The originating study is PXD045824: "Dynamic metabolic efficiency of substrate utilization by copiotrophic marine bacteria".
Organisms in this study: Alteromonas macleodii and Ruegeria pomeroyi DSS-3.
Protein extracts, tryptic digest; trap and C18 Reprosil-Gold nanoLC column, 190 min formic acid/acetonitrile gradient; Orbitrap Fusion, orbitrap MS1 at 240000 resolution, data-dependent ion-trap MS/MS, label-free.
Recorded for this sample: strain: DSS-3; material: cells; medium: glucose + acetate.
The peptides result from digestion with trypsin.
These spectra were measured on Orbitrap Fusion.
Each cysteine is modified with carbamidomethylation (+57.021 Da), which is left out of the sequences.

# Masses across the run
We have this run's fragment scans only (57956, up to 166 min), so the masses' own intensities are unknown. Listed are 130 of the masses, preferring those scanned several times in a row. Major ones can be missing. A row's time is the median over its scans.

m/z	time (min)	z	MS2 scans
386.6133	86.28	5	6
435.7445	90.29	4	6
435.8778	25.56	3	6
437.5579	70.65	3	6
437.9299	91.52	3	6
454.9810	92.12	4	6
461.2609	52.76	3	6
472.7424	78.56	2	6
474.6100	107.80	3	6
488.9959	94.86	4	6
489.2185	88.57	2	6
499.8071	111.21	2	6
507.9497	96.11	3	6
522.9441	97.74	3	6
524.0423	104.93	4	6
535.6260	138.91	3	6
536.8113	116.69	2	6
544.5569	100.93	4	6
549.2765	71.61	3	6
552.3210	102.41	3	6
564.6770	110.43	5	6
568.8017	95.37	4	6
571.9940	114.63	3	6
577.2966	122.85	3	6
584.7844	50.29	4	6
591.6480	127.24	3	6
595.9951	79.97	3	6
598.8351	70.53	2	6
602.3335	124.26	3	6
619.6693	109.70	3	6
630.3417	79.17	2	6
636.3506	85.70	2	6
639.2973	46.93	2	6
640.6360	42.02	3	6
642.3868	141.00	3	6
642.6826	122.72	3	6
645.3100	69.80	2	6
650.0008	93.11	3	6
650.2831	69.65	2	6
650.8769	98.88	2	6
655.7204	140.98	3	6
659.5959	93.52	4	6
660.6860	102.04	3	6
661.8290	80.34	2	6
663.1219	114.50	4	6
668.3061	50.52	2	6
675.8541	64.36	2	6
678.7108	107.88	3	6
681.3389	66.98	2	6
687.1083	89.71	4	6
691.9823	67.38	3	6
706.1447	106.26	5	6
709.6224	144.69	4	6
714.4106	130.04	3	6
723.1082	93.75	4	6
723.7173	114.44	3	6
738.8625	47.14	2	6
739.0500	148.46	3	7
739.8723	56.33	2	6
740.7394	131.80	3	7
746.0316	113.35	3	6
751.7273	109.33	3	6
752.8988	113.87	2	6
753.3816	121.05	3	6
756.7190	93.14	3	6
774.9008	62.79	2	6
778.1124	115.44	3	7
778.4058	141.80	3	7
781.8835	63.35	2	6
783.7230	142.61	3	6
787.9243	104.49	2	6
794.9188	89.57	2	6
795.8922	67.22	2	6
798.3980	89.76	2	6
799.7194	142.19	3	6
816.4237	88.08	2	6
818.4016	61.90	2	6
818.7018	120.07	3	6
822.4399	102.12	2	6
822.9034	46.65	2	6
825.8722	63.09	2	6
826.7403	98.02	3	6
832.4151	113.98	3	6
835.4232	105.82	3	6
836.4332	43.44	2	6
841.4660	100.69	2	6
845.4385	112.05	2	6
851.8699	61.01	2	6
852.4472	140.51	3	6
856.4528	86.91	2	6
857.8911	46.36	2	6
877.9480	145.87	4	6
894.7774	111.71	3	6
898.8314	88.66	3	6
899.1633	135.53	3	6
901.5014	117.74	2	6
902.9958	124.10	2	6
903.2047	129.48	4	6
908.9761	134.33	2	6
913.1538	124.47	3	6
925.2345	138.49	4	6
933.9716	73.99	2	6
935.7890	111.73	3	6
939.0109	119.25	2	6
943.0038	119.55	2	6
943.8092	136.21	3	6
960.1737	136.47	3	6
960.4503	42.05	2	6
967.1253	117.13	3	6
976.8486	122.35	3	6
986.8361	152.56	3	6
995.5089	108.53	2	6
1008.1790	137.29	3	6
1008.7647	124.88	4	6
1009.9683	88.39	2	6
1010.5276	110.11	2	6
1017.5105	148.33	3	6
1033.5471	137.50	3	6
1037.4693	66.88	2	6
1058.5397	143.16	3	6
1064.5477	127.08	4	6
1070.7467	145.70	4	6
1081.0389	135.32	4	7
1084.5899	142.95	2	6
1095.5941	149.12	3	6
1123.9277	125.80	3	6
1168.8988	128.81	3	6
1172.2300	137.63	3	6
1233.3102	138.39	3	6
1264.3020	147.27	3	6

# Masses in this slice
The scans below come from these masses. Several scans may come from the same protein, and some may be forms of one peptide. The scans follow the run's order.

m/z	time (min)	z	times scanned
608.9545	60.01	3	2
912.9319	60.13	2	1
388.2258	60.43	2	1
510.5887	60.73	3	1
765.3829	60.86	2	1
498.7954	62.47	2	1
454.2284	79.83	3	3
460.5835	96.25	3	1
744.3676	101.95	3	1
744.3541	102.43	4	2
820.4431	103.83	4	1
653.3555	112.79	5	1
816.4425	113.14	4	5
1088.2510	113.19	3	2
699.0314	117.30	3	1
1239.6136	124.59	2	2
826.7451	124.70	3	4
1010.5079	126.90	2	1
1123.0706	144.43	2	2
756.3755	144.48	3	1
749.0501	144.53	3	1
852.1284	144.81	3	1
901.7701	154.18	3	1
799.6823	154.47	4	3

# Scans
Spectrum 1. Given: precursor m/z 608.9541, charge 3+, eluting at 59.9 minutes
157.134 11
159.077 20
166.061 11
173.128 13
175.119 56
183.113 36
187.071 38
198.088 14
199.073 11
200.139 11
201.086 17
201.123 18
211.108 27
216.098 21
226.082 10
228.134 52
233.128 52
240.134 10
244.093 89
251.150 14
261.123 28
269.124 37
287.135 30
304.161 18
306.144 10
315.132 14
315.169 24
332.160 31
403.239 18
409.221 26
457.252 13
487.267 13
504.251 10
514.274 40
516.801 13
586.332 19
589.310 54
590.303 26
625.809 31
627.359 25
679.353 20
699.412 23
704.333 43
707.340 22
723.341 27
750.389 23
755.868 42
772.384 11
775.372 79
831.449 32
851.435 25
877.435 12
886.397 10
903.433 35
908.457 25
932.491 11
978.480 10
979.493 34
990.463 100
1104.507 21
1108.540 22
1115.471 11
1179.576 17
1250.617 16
Fragment annotation: 175.119 [y1], 409.221 [y3], 723.341 [y6], 851.435 [y7], 908.457 [y8], 979.493 [y9], 1108.540 [y10], 1179.576 [y11], 1250.617 [y12], 625.809 [y12 2+], 707.340 [y13 2+], 755.868 [y14 2+], 187.071 [b2], 244.093 [b3], 315.132 [b4], 226.082 [b3-H2O], 159.077 [a2], 216.098 [a3], 287.135 [a4], 306.144 [int. YAA], 332.160 [int. APY]
What it could be:
1) ADGAPYAAEAGKAQDYAR [99%]
Further peaks fit a co-eluting peptide: LNSQADWVER [z=2] - 228.134 [b2], 304.161 [y2], 589.310 [y4], 704.333 [y5], 775.372 [y6], 903.433 [y7], 990.463 [y8], 1104.507 [y9]

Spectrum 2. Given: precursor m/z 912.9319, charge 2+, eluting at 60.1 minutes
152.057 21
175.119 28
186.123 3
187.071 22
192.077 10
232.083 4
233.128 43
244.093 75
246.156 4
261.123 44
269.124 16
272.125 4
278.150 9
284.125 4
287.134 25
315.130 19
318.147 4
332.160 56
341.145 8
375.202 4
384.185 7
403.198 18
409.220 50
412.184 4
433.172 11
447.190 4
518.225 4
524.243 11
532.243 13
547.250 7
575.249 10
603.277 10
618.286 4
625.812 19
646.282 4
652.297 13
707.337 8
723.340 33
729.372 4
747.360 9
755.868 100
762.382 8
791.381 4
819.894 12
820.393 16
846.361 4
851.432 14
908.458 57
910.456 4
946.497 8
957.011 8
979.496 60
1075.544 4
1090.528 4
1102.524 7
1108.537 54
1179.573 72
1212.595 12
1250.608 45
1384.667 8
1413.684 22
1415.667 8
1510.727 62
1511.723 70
The same neutral mass as scan 1, at another charge and at about the same time. Recurring here: that scan's y8, y9, y10, y11, y12, y12 2+, y13 2+ and y14 2+.
Fragment annotation: 175.119 [y1], 246.156 [y2], 409.220 [y3], 524.243 [y4], 652.297 [y5], 723.340 [y6], 851.432 [y7], 908.458 [y8], 979.496 [y9], 1108.537 [y10], 1179.573 [y11], 1250.608 [y12], 625.812 [y12 2+], 1413.684 [y13], 707.337 [y13 2+], 1510.727 [y14], 755.868 [y14 2+], 791.381 [y15 2+], 819.894 [y16 2+], 187.071 [b2], 244.093 [b3], 315.130 [b4], 412.184 [b5], 575.249 [b6], 646.282 [b7], 846.361 [b9], 1102.524 [b12], 1090.528 [y10-H2O], 747.360 [y14-NH3 2+], 287.134 [a4], 384.185 [a5], 547.250 [a6], 618.286 [a7], 186.123 [int. GK], 233.128 [int. PY-CO], 261.123 [int. PY], 272.125 [int. AAE], 332.160 [int. APY], 341.145 [int. DGAP], 403.198 [int. APYA], 532.243 [int. PYAAE], 603.277 [int. PYAAEA], 820.393 [y16 2+ 13C], 1511.723 [y14 13C]
What it could be:
1) ADGAPYAAEAGKAQDYAR [99%]

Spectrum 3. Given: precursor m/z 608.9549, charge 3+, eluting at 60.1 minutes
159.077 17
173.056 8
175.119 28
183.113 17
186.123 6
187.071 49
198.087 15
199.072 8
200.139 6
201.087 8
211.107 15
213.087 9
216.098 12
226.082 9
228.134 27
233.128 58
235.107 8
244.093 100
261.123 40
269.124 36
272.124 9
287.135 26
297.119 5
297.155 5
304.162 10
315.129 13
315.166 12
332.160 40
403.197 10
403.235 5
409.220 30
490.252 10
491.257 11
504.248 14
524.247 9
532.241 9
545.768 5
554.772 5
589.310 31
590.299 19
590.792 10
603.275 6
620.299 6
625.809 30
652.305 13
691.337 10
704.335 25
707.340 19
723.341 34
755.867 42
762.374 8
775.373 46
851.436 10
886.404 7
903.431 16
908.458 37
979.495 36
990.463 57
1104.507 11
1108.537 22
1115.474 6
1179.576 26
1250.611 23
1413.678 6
The same precursor as scan 1 and at about the same time. Recurring here: that scan's y8, y9, y10, y11, y12, y12 2+, y13 2+ and y14 2+.
Fragment annotation: 175.119 [y1], 409.220 [y3], 524.247 [y4], 652.305 [y5], 723.341 [y6], 851.436 [y7], 908.458 [y8], 979.495 [y9], 490.252 [y9 2+], 1108.537 [y10], 554.772 [y10 2+], 1179.576 [y11], 1250.611 [y12], 625.809 [y12 2+], 1413.678 [y13], 707.340 [y13 2+], 755.867 [y14 2+], 187.071 [b2], 244.093 [b3], 315.129 [b4], 545.768 [y10-H2O 2+], 226.082 [b3-H2O], 297.119 [b4-H2O], 159.077 [a2], 216.098 [a3], 287.135 [a4], 603.275 [precursor-NH3 3+], 173.056 [int. DG], 186.123 [int. GK], 200.139 [int. KA], 201.087 [int. AE], 233.128 [int. PY-CO], 235.107 [int. YA], 261.123 [int. PY], 272.124 [int. AAE], 332.160 [int. APY], 403.197 [int. APYA], 532.241 [int. PYAAE]
What it could be:
1) ADGAPYAAEAGKAQDYAR [99%]
Further peaks fit a co-eluting peptide: LNSQADWVER [z=2] - 228.134 [b2], 304.162 [y2], 315.166 [b3], 589.310 [y4], 704.335 [y5], 775.373 [y6], 903.431 [y7], 990.463 [y8], 1104.507 [y9]

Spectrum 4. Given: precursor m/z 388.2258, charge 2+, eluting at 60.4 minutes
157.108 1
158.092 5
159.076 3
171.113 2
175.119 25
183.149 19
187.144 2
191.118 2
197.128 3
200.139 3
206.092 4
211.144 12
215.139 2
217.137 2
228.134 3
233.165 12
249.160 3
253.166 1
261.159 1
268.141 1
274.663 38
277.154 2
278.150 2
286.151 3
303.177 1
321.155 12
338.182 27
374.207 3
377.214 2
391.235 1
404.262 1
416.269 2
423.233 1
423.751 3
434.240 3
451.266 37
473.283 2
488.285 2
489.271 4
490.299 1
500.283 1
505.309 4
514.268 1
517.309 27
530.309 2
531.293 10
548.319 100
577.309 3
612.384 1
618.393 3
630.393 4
Fragment annotation: 175.119 [y1], 338.182 [y2], 451.266 [y3], 548.319 [y4], 274.663 [y4 2+], 228.134 [b3], 157.108 [y1-H2O], 158.092 [y1-NH3], 321.155 [y2-NH3], 434.240 [y3-NH3], 530.309 [y4-H2O], 531.293 [y4-NH3], 200.139 [a3], 171.113 [int. GI], 183.149 [int. IP-CO], 211.144 [int. IP], 249.160 [int. LY-CO], 277.154 [int. LY], 374.207 [int. PLY]
What it could be:
1) GGIPLYR [99%]

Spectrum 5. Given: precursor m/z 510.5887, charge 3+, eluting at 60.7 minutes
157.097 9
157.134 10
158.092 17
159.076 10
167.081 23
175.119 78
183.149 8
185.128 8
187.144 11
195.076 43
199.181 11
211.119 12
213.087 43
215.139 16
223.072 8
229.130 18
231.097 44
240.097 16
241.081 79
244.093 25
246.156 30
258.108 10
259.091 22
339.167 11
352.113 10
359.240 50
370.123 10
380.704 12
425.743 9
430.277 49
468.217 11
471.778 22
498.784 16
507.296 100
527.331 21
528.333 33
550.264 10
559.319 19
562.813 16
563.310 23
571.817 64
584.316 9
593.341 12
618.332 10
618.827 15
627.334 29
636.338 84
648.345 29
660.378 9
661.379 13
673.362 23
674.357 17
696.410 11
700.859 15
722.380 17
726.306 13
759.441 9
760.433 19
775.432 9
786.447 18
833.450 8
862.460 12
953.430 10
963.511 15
Fragment annotation: 175.119 [y1], 246.156 [y2], 359.240 [y3], 430.277 [y4], 559.319 [y5], 673.362 [y6], 786.447 [y7], 471.778 [y8 2+], 507.296 [y9 2+], 571.817 [y10 2+], 636.338 [y11 2+], 700.859 [y12 2+], 259.091 [b2], 158.092 [y1-NH3], 229.130 [y2-NH3], 498.784 [y9-NH3 2+], 562.813 [y10-H2O 2+], 563.310 [y10-NH3 2+], 627.334 [y11-H2O 2+], 241.081 [b2-H2O], 370.123 [b3-H2O], 726.306 [b6-H2O], 953.430 [b8-H2O], 231.097 [a2], 157.134 [int. AL-CO], 185.128 [int. AL], 244.093 [int. NE]
What it could be:
1) EEEEARLNEALAR [99%]

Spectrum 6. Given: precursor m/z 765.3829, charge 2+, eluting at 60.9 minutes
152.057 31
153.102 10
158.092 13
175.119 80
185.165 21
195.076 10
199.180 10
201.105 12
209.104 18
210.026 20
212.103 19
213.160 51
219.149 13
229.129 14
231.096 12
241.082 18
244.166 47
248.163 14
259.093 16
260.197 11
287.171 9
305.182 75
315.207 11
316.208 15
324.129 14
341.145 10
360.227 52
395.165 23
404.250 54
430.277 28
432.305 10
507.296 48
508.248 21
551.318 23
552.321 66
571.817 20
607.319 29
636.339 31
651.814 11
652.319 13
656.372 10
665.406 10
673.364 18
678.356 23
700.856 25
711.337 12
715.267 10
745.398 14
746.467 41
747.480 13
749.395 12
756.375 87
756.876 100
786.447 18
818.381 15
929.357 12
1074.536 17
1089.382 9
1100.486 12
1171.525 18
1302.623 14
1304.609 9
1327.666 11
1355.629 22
Same neutral mass as scan 5, in a different charge state and at about the same time. Shared peaks include that scan's y1, y4, y6, y7, y9 2+, y10 2+, y11 2+ and y12 2+.
Fragment annotation: 175.119 [y1], 430.277 [y4], 673.364 [y6], 786.447 [y7], 507.296 [y9 2+], 571.817 [y10 2+], 636.339 [y11 2+], 700.856 [y12 2+], 259.093 [b2], 1100.486 [b9], 1171.525 [b10], 158.092 [y1-NH3], 229.129 [y2-NH3], 241.082 [b2-H2O], 231.096 [a2], 756.375 [precursor-H2O 2+], 756.876 [precursor-H2O 2+ 13C]
What it could be:
1) EEEEARLNEALAR [99%]

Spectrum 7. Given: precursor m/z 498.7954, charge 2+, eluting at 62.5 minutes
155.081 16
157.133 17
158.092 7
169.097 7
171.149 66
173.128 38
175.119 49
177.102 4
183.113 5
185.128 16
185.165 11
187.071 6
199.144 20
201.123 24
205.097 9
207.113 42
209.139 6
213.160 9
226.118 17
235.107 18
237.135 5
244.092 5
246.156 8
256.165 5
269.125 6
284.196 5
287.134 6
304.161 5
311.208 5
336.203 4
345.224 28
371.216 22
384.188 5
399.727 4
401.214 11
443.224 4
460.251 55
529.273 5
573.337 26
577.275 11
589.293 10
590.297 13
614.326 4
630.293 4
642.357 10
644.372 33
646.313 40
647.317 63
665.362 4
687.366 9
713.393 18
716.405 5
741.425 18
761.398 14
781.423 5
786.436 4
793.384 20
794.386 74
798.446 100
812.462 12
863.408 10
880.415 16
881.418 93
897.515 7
Fragment annotation: 175.119 [y1], 345.224 [y3], 460.251 [y4], 573.337 [y5], 644.372 [y6], 741.425 [y7], 371.216 [y7 2+], 798.446 [y8], 399.727 [y8 2+], 897.515 [y9], 199.144 [b2], 256.165 [b3], 158.092 [y1-NH3], 443.224 [y4-NH3], 781.423 [y8-NH3], 171.149 [a2], 226.118 [int. GPA]
What it could be:
1) VVGPALDAVR [99%]
Further peaks fit a co-eluting peptide: ISFGEGVER [z=2] - 201.123 [b2], 304.161 [y2], 589.293 [y5], 646.313 [y6], 793.384 [y7], 880.415 [y8]

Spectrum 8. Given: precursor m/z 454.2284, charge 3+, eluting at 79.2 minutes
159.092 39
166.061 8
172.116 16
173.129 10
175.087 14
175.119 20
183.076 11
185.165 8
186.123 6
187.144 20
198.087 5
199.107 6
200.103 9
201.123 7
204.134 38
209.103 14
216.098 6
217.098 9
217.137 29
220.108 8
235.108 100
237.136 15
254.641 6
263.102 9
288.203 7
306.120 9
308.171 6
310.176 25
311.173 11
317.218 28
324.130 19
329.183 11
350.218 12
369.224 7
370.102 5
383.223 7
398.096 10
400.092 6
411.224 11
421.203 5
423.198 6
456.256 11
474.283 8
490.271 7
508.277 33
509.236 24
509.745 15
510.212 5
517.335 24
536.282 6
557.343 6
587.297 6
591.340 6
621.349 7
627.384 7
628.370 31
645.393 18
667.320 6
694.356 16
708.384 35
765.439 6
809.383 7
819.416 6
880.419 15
Fragment annotation: 310.176 [y2], 411.224 [y3], 508.277 [y4], 254.641 [y4 2+], 694.356 [y5], 809.383 [y6], 880.419 [y7], 667.320 [b6], 490.271 [y4-H2O], 217.137 [a2], 308.171 [int. VHA], 324.130 [int. HAD], 350.218 [int. LVH], 423.198 [int. VHAD], 510.212 [int. HADW], 159.092 [imm(W)]
What it could be:
1) MLVHADWPTYK [99%]

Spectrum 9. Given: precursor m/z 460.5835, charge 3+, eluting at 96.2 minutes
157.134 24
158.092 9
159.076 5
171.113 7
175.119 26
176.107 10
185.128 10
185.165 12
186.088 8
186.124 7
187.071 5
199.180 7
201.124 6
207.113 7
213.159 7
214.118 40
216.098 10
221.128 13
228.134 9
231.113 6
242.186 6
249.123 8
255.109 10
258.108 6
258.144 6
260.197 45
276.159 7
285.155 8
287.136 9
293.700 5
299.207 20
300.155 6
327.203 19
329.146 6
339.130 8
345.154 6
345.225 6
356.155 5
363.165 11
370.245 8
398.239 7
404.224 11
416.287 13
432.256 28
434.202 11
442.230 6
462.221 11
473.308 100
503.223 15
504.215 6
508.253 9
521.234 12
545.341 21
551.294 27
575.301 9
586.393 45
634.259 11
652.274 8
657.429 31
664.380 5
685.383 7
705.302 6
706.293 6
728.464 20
Fragment annotation: 260.197 [y2], 416.287 [y4], 473.308 [y5], 586.393 [y6], 293.700 [y6 2+], 657.429 [y7], 728.464 [y8], 249.123 [b2], 363.165 [b3], 434.202 [b4], 521.234 [b5], 652.274 [b6], 242.186 [y2-H2O], 231.113 [b2-H2O], 345.154 [b3-H2O], 503.223 [b5-H2O], 634.259 [b6-H2O], 705.302 [b7-H2O], 221.128 [a2], 157.134 [int. AI-CO], 158.092 [int. NA-CO], 159.076 [int. AS], 171.113 [int. IG], 185.128 [int. AI], 185.165 [int. VL-CO], 186.088 [int. NA], 213.159 [int. VL], 214.118 [int. GGV], 216.098 [int. TN], 228.134 [int. IGG], 287.136 [int. TNA], 327.203 [int. IGGV]
What it could be:
1) FTNASMAAIGGVLK [99%]

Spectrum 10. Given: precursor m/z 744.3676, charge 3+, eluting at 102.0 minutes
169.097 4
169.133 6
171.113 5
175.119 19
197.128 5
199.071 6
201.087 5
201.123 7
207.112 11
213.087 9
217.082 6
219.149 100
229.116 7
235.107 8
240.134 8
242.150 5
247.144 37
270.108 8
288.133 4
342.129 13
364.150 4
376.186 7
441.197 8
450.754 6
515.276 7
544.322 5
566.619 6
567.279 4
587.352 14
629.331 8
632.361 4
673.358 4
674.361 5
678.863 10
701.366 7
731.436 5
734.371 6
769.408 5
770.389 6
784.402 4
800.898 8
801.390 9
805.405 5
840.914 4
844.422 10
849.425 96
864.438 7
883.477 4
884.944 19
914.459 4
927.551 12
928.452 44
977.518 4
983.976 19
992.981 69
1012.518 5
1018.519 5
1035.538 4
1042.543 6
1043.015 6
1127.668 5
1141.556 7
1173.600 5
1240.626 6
Fragment annotation: 175.119 [y1], 544.322 [y5], 673.358 [y6], 450.754 [y8 2+], 515.276 [y9 2+], 629.331 [y11 2+], 678.863 [y12 2+], 800.898 [y14 2+], 849.425 [y15 2+], 884.944 [y16 2+], 928.452 [y17 2+], 992.981 [y18 2+], 247.144 [b2], 376.186 [b3], 883.477 [y8-NH3], 1012.518 [y9-NH3], 1141.556 [y10-NH3], 1240.626 [y11-NH3], 840.914 [y15-NH3 2+], 983.976 [y18-H2O 2+], 219.149 [a2], 169.097 [int. AP], 199.071 [int. ES-H2O], 201.087 [int. EA], 201.123 [int. VE-CO], 213.087 [int. PD], 217.082 [int. ES], 229.116 [int. VE], 342.129 [int. PDE], 441.197 [int. PDEV]
What it could be:
1) FVESAPDEVVEEARENLAAR [99%]

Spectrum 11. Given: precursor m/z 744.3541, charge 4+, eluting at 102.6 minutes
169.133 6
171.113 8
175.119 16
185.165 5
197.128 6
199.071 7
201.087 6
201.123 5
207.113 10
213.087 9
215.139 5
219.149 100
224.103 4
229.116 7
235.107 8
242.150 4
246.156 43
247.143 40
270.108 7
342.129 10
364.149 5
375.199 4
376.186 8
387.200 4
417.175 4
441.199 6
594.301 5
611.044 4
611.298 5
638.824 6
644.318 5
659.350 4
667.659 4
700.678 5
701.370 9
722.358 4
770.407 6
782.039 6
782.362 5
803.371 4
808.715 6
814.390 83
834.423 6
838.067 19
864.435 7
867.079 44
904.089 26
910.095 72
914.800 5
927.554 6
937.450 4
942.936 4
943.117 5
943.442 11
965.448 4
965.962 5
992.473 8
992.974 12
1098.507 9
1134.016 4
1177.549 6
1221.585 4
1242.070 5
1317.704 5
Compared with scan 10, the neutral mass is about 743.31 Da heavier. The peaks in common include scan 10's b2, b3 and y1.
Fragment annotation: 175.119 [y1], 246.156 [y2], 375.199 [y3], 644.318 [y11 2+], 667.659 [y17 3+], 700.678 [y18 3+], 782.039 [y20 3+], 814.390 [y21 3+], 838.067 [y22 3+], 867.079 [y23 3+], 910.095 [y24 3+], 943.117 [y25 3+], 247.143 [b2], 376.186 [b3], 942.936 [y16-NH3 2+], 992.473 [y17-NH3 2+], 219.149 [a2], 201.087 [int. EA], 201.123 [int. VE-CO], 213.087 [int. PD], 229.116 [int. VE], 342.129 [int. PDE], 441.199 [int. PDEV], 992.974 [y17-NH3 2+ 13C]
What it could be:
1) FVESAPDEVVEEARENLAAREEEEAR [90%]

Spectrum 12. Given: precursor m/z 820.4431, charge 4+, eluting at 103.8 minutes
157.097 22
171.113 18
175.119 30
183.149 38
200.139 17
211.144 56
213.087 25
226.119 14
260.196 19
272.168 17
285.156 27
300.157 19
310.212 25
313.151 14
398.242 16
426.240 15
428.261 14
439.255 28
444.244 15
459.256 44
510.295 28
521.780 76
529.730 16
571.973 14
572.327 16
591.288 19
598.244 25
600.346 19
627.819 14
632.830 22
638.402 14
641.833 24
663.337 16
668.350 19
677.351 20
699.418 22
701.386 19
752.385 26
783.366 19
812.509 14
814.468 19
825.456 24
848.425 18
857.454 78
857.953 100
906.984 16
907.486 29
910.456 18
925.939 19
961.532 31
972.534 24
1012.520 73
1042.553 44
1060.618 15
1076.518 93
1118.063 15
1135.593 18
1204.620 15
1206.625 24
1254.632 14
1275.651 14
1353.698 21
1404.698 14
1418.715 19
Fragment annotation: 175.119 [y1], 591.288 [y5], 1076.518 [y9], 1204.620 [y10], 1275.651 [y11], 1404.698 [y12], 752.385 [y13 2+], 857.454 [y15 2+], 571.973 [y15 3+], 906.984 [y16 2+], 171.113 [b2], 444.244 [b5], 641.833 [b14 2+], 1353.698 [b15], 677.351 [b15 2+], 1012.520 [y9-CH4SO], 825.456 [y15-CH4SO 2+], 632.830 [b14-H2O 2+], 668.350 [b15-H2O 2+], 226.119 [int. PGA], 300.157 [int. DAI], 310.212 [int. IVP], 439.255 [int. PLVE], 510.295 [int. PLVEA], 857.953 [y15 2+ 13C], 907.486 [y16 2+ 13C]
What it could be:
1) LGTTALKPGAEGADAIVPLVEAKPIM[+15.9949]QPFGDR [90%]
Further peaks fit a co-eluting peptide: LKGTQSYADIAGADVCIVTAGVPR [z=3] - 428.261 [y4], 600.346 [y6], 699.418 [y7], 972.534 [y9]

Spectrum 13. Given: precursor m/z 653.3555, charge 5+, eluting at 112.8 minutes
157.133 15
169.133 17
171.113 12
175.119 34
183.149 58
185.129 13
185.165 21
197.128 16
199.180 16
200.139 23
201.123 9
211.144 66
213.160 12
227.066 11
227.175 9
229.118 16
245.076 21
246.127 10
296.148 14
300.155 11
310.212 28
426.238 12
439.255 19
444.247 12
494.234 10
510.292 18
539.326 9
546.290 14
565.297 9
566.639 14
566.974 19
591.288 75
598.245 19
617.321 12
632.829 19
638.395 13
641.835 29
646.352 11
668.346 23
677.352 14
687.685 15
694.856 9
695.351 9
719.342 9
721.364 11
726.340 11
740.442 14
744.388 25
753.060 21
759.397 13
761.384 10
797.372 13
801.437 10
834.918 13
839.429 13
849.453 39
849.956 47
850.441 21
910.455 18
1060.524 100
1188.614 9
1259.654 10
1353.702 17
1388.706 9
Compared with scan 12, this peptide measures about 16.00 Da lighter. Shared peaks include scan 12's b2, b5, b14 2+, b15, b15 2+, y1 and y5. Shifted by that mass, divided by the ion's charge: that scan's y9 to 1060.524, y10 to 1188.614, y11 to 1259.654, y12 to 1388.706, y13 2+ to 744.388.
Fragment annotation: 175.119 [y1], 494.234 [y4], 591.288 [y5], 296.148 [y5 2+], 719.342 [y6], 1060.524 [y9], 1188.614 [y10], 1259.654 [y11], 1388.706 [y12], 694.856 [y12 2+], 744.388 [y13 2+], 849.453 [y15 2+], 566.639 [y15 3+], 171.113 [b2], 444.247 [b5], 641.835 [b14 2+], 1353.702 [b15], 677.352 [b15 2+], 426.238 [b5-H2O], 632.829 [b14-H2O 2+], 668.346 [b15-H2O 2+], 157.133 [int. AL-CO], 169.133 [int. VP-CO], 183.149 [int. PL-CO], 185.129 [int. AL], 185.165 [int. IV-CO], 197.128 [int. VP], 200.139 [int. AK], 201.123 [int. VE-CO], 211.144 [int. PL], 213.160 [int. IV], 229.118 [int. VE], 300.155 [int. DAI], 310.212 [int. IVP], 439.255 [int. PLVE], 510.292 [int. PLVEA], 566.974 [y15 3+ 13C], 695.351 [y12 2+ 13C], 849.956 [y15 2+ 13C]
What it could be:
1) LGTTALKPGAEGADAIVPLVEAKPIMQPFGDR [90%]

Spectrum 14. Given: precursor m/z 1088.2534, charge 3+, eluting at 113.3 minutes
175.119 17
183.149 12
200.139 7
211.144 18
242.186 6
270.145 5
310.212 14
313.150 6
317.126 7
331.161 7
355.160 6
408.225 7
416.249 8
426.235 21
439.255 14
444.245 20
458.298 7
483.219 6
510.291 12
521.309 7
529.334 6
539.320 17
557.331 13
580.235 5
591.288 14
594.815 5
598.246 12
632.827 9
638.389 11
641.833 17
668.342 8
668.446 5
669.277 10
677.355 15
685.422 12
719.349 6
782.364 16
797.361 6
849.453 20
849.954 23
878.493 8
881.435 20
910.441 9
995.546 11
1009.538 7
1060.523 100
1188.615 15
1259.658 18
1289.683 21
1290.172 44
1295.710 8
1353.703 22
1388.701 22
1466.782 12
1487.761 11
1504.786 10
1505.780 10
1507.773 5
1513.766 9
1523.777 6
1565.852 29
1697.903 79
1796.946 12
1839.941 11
Same neutral mass as scan 13, at another charge. Shared peaks include that scan's y1, y5, y6, y9, y10, y11, y12 and y15 2+.
Fragment annotation: 175.119 [y1], 591.288 [y5], 719.349 [y6], 1060.523 [y9], 1188.615 [y10], 594.815 [y10 2+], 1259.658 [y11], 1388.701 [y12], 1487.761 [y13], 1697.903 [y15], 849.453 [y15 2+], 1796.946 [y16], 1289.683 [y25 2+], 444.245 [b5], 557.331 [b6], 685.422 [b7], 641.833 [b14 2+], 1353.703 [b15], 677.355 [b15 2+], 1466.782 [b16], 1565.852 [b17], 426.235 [b5-H2O], 539.320 [b6-H2O], 632.827 [b14-H2O 2+], 668.342 [b15-H2O 2+], 416.249 [a5], 529.334 [a6], 183.149 [int. PL-CO], 200.139 [int. AK], 211.144 [int. PL], 242.186 [int. LK], 310.212 [int. IVP], 331.161 [int. GTTA], 355.160 [int. PGAE], 439.255 [int. PLVE], 483.219 [int. PGAEGA], 510.291 [int. PLVEA], 638.389 [int. PLVEAK], 849.954 [y15 2+ 13C]
What it could be:
1) LGTTALKPGAEGADAIVPLVEAKPIMQPFGDR [90%]

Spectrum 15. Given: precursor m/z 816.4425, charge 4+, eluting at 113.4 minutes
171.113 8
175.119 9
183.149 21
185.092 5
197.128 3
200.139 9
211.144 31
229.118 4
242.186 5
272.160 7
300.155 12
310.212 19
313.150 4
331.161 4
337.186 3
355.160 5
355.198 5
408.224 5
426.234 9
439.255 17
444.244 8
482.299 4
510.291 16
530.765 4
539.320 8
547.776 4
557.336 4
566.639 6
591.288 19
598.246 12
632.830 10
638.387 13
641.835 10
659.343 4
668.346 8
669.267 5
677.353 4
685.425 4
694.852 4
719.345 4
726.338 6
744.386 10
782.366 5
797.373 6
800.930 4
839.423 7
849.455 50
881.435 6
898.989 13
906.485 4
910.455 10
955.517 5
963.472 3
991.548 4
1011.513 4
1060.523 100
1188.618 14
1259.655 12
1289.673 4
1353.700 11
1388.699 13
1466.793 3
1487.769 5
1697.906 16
Same neutral mass as scan 13, at another charge. The peaks in common include that scan's y9, y10, y11, y12, y12 2+, y13 2+, y15 2+ and y15 3+.
Fragment annotation: 175.119 [y1], 591.288 [y5], 719.345 [y6], 963.472 [y8], 1060.523 [y9], 530.765 [y9 2+], 1188.618 [y10], 1259.655 [y11], 1388.699 [y12], 694.852 [y12 2+], 1487.769 [y13], 744.386 [y13 2+], 800.930 [y14 2+], 1697.906 [y15], 849.455 [y15 2+], 566.639 [y15 3+], 898.989 [y16 2+], 1289.673 [y25 2+], 171.113 [b2], 272.160 [b3], 444.244 [b5], 685.425 [b7], 641.835 [b14 2+], 1353.700 [b15], 677.353 [b15 2+], 1466.793 [b16], 355.198 [b4-H2O], 426.234 [b5-H2O], 539.320 [b6-H2O], 632.830 [b14-H2O 2+], 668.346 [b15-H2O 2+], 183.149 [int. PL-CO], 197.128 [int. VP], 200.139 [int. AK], 211.144 [int. PL], 229.118 [int. VE], 242.186 [int. LK], 300.155 [int. DAI], 310.212 [int. IVP], 331.161 [int. GTTA], 355.160 [int. PGAE], 439.255 [int. PLVE], 510.291 [int. PLVEA], 638.387 [int. PLVEAK]
What it could be:
1) LGTTALKPGAEGADAIVPLVEAKPIMQPFGDR [99%]

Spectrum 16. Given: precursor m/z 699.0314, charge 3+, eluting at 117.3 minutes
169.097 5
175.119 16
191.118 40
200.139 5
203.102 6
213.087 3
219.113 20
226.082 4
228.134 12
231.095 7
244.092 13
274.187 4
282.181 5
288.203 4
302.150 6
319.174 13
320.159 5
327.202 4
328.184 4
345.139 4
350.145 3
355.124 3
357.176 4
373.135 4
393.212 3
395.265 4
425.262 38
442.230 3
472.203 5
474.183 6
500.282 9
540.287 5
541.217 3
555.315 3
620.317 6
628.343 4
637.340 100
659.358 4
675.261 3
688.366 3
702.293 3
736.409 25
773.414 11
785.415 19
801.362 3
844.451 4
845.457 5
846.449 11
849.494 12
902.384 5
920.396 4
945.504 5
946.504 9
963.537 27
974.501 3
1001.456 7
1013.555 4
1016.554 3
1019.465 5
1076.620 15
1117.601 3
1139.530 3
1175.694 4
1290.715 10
Fragment annotation: 175.119 [y1], 288.203 [y2], 425.262 [y3], 540.287 [y4], 637.340 [y5], 319.174 [y5 2+], 736.409 [y6], 849.494 [y7], 963.537 [y8], 1076.620 [y9], 1175.694 [y10], 1290.715 [y11], 219.113 [b2], 320.159 [b3], 920.396 [b8], 1019.465 [b9], 620.317 [y5-NH3], 946.504 [y8-NH3], 302.150 [b3-H2O], 675.261 [b6-NH3], 902.384 [b8-H2O], 1001.456 [b9-H2O], 191.118 [a2], 200.139 [int. IN-CO], 203.102 [int. TE-CO], 213.087 [int. PD], 226.082 [int. EN-H2O], 228.134 [int. IN], 231.095 [int. TE], 244.092 [int. EN], 327.202 [int. VIN], 328.184 [int. IDV], 345.139 [int. TEN], 350.145 [int. PDH], 355.124 [int. ENE-H2O], 357.176 [int. NEI], 373.135 [int. ENE], 442.230 [int. DVIN], 472.203 [int. NEID], 474.183 [int. TENE]
What it could be:
1) AFTENEIDVINLVPDHLR [99%]
Further peaks fit a co-eluting peptide: APLIIEAANGPVTAGADEILR [z=3] - 169.097 [b2], 282.181 [b3], 395.265 [b4], 773.414 [y7], 844.451 [y8], 945.504 [y9]

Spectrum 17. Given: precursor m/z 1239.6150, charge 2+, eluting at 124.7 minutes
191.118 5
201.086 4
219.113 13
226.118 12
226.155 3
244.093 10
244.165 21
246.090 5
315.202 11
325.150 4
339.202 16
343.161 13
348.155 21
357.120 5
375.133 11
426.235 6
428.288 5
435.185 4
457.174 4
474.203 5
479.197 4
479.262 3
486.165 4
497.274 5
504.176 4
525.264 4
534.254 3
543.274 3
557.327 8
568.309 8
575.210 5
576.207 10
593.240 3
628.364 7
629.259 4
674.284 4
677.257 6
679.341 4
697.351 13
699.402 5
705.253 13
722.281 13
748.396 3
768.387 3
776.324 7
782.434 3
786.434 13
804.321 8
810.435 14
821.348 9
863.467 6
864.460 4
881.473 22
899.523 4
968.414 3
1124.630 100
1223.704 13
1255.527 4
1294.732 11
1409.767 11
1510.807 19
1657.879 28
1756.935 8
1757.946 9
Fragment annotation: 244.165 [y2], 315.202 [y3], 428.288 [y4], 557.327 [y5], 628.364 [y6], 699.402 [y7], 786.434 [y8], 899.523 [y9], 1124.630 [y11], 1223.704 [y12], 1294.732 [y13], 1409.767 [y14], 1510.807 [y15], 1657.879 [y16], 1756.935 [y17], 219.113 [b2], 348.155 [b3], 479.197 [b4], 593.240 [b5], 722.281 [b6], 821.348 [b7], 968.414 [b8], 1255.527 [b11], 226.155 [y2-H2O], 576.207 [b5-NH3], 705.253 [b6-NH3], 804.321 [b7-NH3], 191.118 [a2], 201.086 [int. AE], 226.118 [int. PQ], 244.093 [int. NE], 246.090 [int. MN], 325.150 [int. NEV-H2O], 339.202 [int. PQL], 343.161 [int. NEV], 357.120 [int. EMN-H2O], 375.133 [int. EMN], 426.235 [int. PQLS], 435.185 [int. FTDA], 474.203 [int. MNEV], 497.274 [int. PQLSA], 504.176 [int. EMNE], 568.309 [int. PQLSAA], 1757.946 [y17 13C]
What it could be:
1) FAEMNEVFTDAVPQLSAAELAPK [99%]

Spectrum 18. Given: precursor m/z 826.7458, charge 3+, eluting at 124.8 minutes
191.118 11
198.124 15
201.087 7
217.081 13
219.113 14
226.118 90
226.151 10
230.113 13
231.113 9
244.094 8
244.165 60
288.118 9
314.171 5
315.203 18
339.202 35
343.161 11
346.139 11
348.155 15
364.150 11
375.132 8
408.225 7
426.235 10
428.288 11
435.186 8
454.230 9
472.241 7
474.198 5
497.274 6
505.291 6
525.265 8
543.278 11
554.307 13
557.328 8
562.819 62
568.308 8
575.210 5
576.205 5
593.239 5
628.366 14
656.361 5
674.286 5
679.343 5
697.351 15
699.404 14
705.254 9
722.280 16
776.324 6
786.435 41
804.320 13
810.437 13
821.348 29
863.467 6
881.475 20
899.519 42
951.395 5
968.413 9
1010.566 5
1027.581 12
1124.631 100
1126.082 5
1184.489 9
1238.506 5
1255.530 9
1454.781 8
Same neutral mass as scan 17, at another charge and at about the same time. The peaks in common include that scan's y3, y4, y5, y6, y7, y8, y9 and y11.
Fragment annotation: 244.165 [y2], 315.203 [y3], 428.288 [y4], 557.328 [y5], 628.366 [y6], 699.404 [y7], 786.435 [y8], 899.519 [y9], 1027.581 [y10], 1124.631 [y11], 562.819 [y11 2+], 219.113 [b2], 348.155 [b3], 593.239 [b5], 722.280 [b6], 821.348 [b7], 968.413 [b8], 1184.489 [b10], 1255.530 [b11], 505.291 [y10-H2O 2+], 554.307 [y11-NH3 2+], 705.254 [b6-NH3], 804.320 [b7-NH3], 951.395 [b8-NH3], 1238.506 [b11-NH3], 191.118 [a2], 198.124 [int. PQ-CO], 201.087 [int. AE], 217.081 [int. TD], 226.118 [int. PQ], 230.113 [int. SAA], 244.094 [int. NE], 288.118 [int. TDA], 314.171 [int. AEL], 339.202 [int. PQL], 343.161 [int. NEV], 346.139 [int. FTD-H2O], 364.150 [int. FTD], 375.132 [int. EMN], 426.235 [int. PQLS], 435.186 [int. FTDA], 474.198 [int. MNEV], 497.274 [int. PQLSA], 568.308 [int. PQLSAA]
What it could be:
1) FAEMNEVFTDAVPQLSAAELAPK [99%]

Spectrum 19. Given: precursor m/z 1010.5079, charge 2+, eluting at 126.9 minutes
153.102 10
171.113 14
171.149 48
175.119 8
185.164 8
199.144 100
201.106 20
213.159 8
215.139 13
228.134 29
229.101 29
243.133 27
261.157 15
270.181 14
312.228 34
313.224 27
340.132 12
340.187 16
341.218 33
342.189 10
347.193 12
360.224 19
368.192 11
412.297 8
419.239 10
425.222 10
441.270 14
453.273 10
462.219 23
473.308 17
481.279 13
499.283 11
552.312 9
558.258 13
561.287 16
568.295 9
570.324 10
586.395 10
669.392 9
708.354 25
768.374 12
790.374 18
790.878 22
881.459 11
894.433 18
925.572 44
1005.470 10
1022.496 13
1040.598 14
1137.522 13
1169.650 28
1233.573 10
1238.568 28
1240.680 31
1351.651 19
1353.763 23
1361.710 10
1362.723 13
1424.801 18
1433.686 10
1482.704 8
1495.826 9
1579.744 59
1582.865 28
Fragment annotation: 347.193 [y3], 462.219 [y4], 561.287 [y5], 708.354 [y6], 894.433 [y7], 1022.496 [y8], 1137.522 [y9], 1238.568 [y10], 1351.651 [y11], 1482.704 [y12], 1579.744 [y13], 790.374 [y13 2+], 199.144 [b2], 312.228 [b3], 441.270 [b4], 1005.470 [y8-NH3], 171.149 [a2], 340.187 [int. IEP], 558.258 [int. PMLTD], 790.878 [y13 2+ 13C]
What it could be:
1) VVIEPMLTDQWFVDAEK [99%]

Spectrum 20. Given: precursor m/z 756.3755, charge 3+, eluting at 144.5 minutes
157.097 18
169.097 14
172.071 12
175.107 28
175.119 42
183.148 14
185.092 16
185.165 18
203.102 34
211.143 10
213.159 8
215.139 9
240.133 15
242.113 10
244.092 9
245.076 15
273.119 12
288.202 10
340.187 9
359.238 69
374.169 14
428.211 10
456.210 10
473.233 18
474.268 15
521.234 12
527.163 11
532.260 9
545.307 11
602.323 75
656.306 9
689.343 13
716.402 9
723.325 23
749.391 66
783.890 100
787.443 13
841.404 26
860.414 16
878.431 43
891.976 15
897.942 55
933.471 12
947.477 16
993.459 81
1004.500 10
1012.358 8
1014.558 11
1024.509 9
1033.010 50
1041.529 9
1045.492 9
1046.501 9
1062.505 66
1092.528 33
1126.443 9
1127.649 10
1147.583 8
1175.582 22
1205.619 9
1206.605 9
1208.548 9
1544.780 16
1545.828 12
Fragment annotation: 175.119 [y1], 288.202 [y2], 359.238 [y3], 474.268 [y4], 545.307 [y5], 602.323 [y6], 749.391 [y7], 878.431 [y8], 993.459 [y9], 1092.528 [y10], 1205.619 [y11], 1544.780 [y14], 841.404 [y15 2+], 897.942 [y16 2+], 947.477 [y17 2+], 1004.500 [y18 2+], 1033.010 [y19 2+], 203.102 [b2], 374.169 [b4], 473.233 [b5], 723.325 [b7], 933.471 [b9], 1062.505 [b10], 1175.582 [b11], 860.414 [y8-H2O], 185.092 [b2-H2O], 242.113 [b3-H2O], 456.210 [b5-NH3], 175.107 [a2], 172.071 [int. GN], 183.148 [int. PL-CO], 185.165 [int. VI-CO], 211.143 [int. PL], 213.159 [int. VI], 244.092 [int. GAD], 245.076 [int. DE], 273.119 [int. TGN], 340.187 [int. PLE]
What it could be:
1) TTGNVIDPLEIVDEFGADALR plus a sodium ion in place of a proton (+21.982 Da), site not determined [90%]

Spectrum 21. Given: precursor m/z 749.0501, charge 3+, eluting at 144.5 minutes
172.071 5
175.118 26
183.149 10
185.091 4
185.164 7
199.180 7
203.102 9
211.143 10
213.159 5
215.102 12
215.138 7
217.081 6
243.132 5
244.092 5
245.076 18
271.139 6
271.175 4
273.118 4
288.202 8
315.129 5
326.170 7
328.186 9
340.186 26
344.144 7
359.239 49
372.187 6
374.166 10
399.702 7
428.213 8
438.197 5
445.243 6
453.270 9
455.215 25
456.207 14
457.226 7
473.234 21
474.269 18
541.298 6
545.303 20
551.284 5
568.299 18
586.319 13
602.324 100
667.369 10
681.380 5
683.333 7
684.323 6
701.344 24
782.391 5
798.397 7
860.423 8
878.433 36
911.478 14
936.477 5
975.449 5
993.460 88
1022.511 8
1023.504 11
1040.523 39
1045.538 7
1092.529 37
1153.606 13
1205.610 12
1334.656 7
Compared with scan 20, the neutral mass is about 21.98 Da lighter. Recurring here: that scan's y3, y4, y5, y6, y8, y9, y10 and y11. Moved by the same mass: that scan's b7 to 701.344, b9 to 911.478, b10 to 1040.523, b11 to 1153.606.
Fragment annotation: 175.118 [y1], 288.202 [y2], 359.239 [y3], 474.269 [y4], 545.303 [y5], 602.324 [y6], 878.433 [y8], 993.460 [y9], 1092.529 [y10], 1205.610 [y11], 1334.656 [y12], 203.102 [b2], 374.166 [b4], 473.234 [b5], 586.319 [b6], 701.344 [b7], 798.397 [b8], 911.478 [b9], 1040.523 [b10], 1153.606 [b11], 271.175 [y2-NH3], 860.423 [y8-H2O], 975.449 [y9-H2O], 185.091 [b2-H2O], 456.207 [b5-NH3], 683.333 [b7-H2O], 684.323 [b7-NH3], 1022.511 [b10-H2O], 1023.504 [b10-NH3], 445.243 [a5], 172.071 [int. GN], 183.149 [int. PL-CO], 185.164 [int. VI-CO], 211.143 [int. PL], 213.159 [int. VI], 215.102 [int. VD], 215.138 [int. LE-CO], 217.081 [int. DE-CO], 243.132 [int. LE], 244.092 [int. GAD], 245.076 [int. DE], 271.139 [int. GNV], 273.118 [int. TGN], 315.129 [int. GADA], 326.170 [int. IDP], 328.186 [int. VID], 340.186 [int. PLE], 344.144 [int. VDE], 372.187 [int. TGNV], 453.270 [int. PLEI], 455.215 [int. DPLE], 457.226 [int. EIVD], 667.369 [int. PLEIVD]
What it could be:
1) TTGNVIDPLEIVDEFGADALR [99%]

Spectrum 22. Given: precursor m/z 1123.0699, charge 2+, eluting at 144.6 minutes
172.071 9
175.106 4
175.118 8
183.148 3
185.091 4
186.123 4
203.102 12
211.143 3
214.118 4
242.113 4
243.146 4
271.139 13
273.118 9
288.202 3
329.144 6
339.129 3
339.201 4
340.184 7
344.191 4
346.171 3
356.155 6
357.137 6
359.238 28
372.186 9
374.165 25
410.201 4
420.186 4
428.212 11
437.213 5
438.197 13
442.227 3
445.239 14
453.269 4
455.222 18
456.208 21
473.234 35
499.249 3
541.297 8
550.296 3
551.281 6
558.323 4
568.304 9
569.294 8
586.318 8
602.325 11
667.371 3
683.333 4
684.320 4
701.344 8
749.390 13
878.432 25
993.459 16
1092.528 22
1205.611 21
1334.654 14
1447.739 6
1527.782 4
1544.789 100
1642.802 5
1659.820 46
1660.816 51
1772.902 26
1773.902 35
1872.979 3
Same neutral mass as scan 21, in a different charge state and at about the same time. Recurring here: that scan's y2, y3, y6, y8, y9, y10, y11 and y12.
Fragment annotation: 175.118 [y1], 288.202 [y2], 359.238 [y3], 602.325 [y6], 749.390 [y7], 878.432 [y8], 993.459 [y9], 1092.528 [y10], 1205.611 [y11], 1334.654 [y12], 1447.739 [y13], 1544.789 [y14], 1659.820 [y15], 1772.902 [y16], 203.102 [b2], 374.165 [b4], 473.234 [b5], 586.318 [b6], 701.344 [b7], 1642.802 [y15-NH3], 185.091 [b2-H2O], 242.113 [b3-H2O], 356.155 [b4-H2O], 357.137 [b4-NH3], 455.222 [b5-H2O], 456.208 [b5-NH3], 568.304 [b6-H2O], 569.294 [b6-NH3], 683.333 [b7-H2O], 684.320 [b7-NH3], 175.106 [a2], 346.171 [a4], 445.239 [a5], 558.323 [a6], 172.071 [int. GN], 183.148 [int. PL-CO], 186.123 [int. NV-CO], 211.143 [int. PL], 214.118 [int. NV], 271.139 [int. GNV], 273.118 [int. TGN], 340.184 [int. PLE], 372.186 [int. TGNV], 442.227 [int. NVID], 453.269 [int. PLEI], 1660.816 [y15 13C], 1773.902 [y16 13C]
What it could be:
1) TTGNVIDPLEIVDEFGADALR [99%]

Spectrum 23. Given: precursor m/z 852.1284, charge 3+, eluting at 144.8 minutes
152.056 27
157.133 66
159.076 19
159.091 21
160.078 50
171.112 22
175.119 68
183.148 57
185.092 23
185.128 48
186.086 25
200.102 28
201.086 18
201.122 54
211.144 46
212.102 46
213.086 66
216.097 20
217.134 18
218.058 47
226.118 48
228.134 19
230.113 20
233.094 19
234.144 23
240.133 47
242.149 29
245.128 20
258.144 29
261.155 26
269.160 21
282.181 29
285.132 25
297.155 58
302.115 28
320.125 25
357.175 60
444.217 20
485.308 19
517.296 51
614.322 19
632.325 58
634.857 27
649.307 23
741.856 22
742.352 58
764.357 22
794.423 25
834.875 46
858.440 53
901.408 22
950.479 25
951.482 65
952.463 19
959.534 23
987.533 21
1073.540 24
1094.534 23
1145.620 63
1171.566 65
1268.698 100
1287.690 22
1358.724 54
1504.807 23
Fragment annotation: 517.296 [y5], 632.325 [y6], 987.533 [y9], 1268.698 [y12], 634.857 [y12 2+], 218.058 [b2], 258.144 [y2-H2O]
What it could be:
1) GCISIAAPGAAFGLPLAEIIDIGAEK [60%]

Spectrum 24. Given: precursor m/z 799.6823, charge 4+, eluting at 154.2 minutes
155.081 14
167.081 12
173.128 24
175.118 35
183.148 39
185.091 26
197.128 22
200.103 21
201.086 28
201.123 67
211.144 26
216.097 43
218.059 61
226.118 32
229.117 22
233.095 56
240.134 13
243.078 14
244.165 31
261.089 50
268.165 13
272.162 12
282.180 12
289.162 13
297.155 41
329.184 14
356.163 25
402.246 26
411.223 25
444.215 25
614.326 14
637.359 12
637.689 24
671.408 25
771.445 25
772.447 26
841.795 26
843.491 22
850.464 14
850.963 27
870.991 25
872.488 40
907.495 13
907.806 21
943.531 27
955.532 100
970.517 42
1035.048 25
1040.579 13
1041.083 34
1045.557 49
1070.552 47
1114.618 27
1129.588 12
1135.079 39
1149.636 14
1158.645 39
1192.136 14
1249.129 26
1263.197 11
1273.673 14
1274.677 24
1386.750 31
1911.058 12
Fragment annotation: 1045.557 [y9], 1158.645 [y10], 1273.673 [y11], 1386.750 [y12], 850.464 [y15 2+], 955.532 [y17 2+], 637.359 [y17 3+], 1040.579 [y19 2+], 1149.636 [y21 2+], 841.795 [y24 3+], 218.059 [b2], 200.103 [int. GAA], 226.118 [int. APG], 240.134 [int. AAP], 268.165 [int. GLP], 272.162 [int. SIA], 282.180 [int. PLA], 297.155 [int. AAPG], 411.223 [int. PLAE], 637.689 [y17 3+ 13C], 850.963 [y15 2+ 13C]
What it could be:
1) GCISIAAPGAAFGLPLAEIIDIGAEKDRLEK [90%]

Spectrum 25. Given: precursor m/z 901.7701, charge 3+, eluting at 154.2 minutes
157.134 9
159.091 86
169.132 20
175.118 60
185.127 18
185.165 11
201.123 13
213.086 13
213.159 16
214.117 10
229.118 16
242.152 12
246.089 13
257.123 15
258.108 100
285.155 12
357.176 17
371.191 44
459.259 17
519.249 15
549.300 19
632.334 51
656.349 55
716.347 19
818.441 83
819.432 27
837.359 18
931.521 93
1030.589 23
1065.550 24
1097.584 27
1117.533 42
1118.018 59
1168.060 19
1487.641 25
Fragment annotation: 175.118 [y1], 519.249 [y4], 632.334 [y5], 818.441 [y7], 931.521 [y8], 1030.589 [y9], 1117.533 [y19 2+], 258.108 [b3], 371.191 [b4], 1487.641 [b14], 837.359 [b15 2+], 185.165 [int. LV-CO], 201.123 [int. IS], 213.159 [int. LV], 229.118 [int. DL], 246.089 [int. MN], 357.176 [int. IEN], 159.091 [imm(W)]
What it could be:
1) AADLVDDAADREMNWVISVIENTR [90%]

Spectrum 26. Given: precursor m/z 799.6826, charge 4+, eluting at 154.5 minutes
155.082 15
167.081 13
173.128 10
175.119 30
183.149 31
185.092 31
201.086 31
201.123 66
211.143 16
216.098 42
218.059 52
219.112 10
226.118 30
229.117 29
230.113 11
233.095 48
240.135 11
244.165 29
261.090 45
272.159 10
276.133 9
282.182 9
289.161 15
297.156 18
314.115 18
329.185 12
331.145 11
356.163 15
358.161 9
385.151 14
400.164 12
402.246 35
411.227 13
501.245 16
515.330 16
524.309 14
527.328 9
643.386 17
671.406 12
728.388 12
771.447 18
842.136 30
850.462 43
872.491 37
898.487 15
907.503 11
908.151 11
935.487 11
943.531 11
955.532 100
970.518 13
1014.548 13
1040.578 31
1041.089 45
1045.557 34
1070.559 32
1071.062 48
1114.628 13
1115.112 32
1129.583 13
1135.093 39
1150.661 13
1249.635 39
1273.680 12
The same precursor as scan 24 and at about the same time. Recurring here: scan 24's b2, y9, y11, y15 2+, y17 2+ and y19 2+.
Fragment annotation: 1045.557 [y9], 1273.680 [y11], 850.462 [y15 2+], 955.532 [y17 2+], 1040.578 [y19 2+], 218.059 [b2], 331.145 [b3], 527.328 [y4-H2O], 771.447 [y6-NH3], 970.518 [y8-H2O], 898.487 [y16-NH3 2+], 400.164 [b4-H2O], 226.118 [int. APG], 240.135 [int. AAP], 272.159 [int. SIA], 276.133 [int. AFG], 282.182 [int. PLA], 297.156 [int. AAPG], 501.245 [int. PGAAFG], 524.309 [int. PLAEI]
What it could be:
1) GCISIAAPGAAFGLPLAEIIDIGAEKDRLEK [60%]

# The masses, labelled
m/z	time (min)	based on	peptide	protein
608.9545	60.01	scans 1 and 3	ADGAPYAAEAGKAQDYAR	valS
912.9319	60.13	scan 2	ADGAPYAAEAGKAQDYAR	valS
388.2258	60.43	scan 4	GGIPLYR	valS
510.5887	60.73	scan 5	EEEEARLNEALAR	valS
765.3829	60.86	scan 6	EEEEARLNEALAR	valS
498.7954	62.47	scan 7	VVGPALDAVR	valS
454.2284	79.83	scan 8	MLVHADWPTYK	valS
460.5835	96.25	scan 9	FTNASMAAIGGVLK	valS
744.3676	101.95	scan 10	FVESAPDEVVEEARENLAAR	valS
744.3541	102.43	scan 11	FVESAPDEVVEEARENLAAREEEEAR	valS
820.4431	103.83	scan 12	LGTTALKPGAEGADAIVPLVEAKPIM[+15.9949]QPFGDR	valS
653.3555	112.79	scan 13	LGTTALKPGAEGADAIVPLVEAKPIMQPFGDR	valS
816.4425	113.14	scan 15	LGTTALKPGAEGADAIVPLVEAKPIMQPFGDR	valS
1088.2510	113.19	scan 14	LGTTALKPGAEGADAIVPLVEAKPIMQPFGDR	valS
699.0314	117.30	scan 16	AFTENEIDVINLVPDHLR	valS
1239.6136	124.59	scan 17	FAEMNEVFTDAVPQLSAAELAPK	valS
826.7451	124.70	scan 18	FAEMNEVFTDAVPQLSAAELAPK	valS
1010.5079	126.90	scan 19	VVIEPMLTDQWFVDAEK	valS
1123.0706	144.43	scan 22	TTGNVIDPLEIVDEFGADALR	valS
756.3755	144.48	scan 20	TTGNVIDPLEIVDEFGADALR with a sodium ion in place of a proton (+21.982 Da) (unlocalised)	valS
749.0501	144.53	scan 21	TTGNVIDPLEIVDEFGADALR	valS
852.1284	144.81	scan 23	GCISIAAPGAAFGLPLAEIIDIGAEK (uncertain)	valS, if the peptide is right
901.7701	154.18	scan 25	AADLVDDAADREMNWVISVIENTR	valS
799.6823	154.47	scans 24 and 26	GCISIAAPGAAFGLPLAEIIDIGAEKDRLEK	valS

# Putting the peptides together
- Scans 1, 2, 3, 4, 5, 6, 7, 8, 9, 10, 11, 12, 13, 14, 15, 16, 17, 18, 19, 20, 21, 22, 24 and 25: 15 peptides of Valine--tRNA ligase (valS, Q5LP30). These scans cover residues 326-332, 342-359, 362-379, 410-441, 444-470, 665-699, 721-743, 844-878, 932-962 and 983-1015 of its 1020 residues. Scans 23 and 26 may belong here too.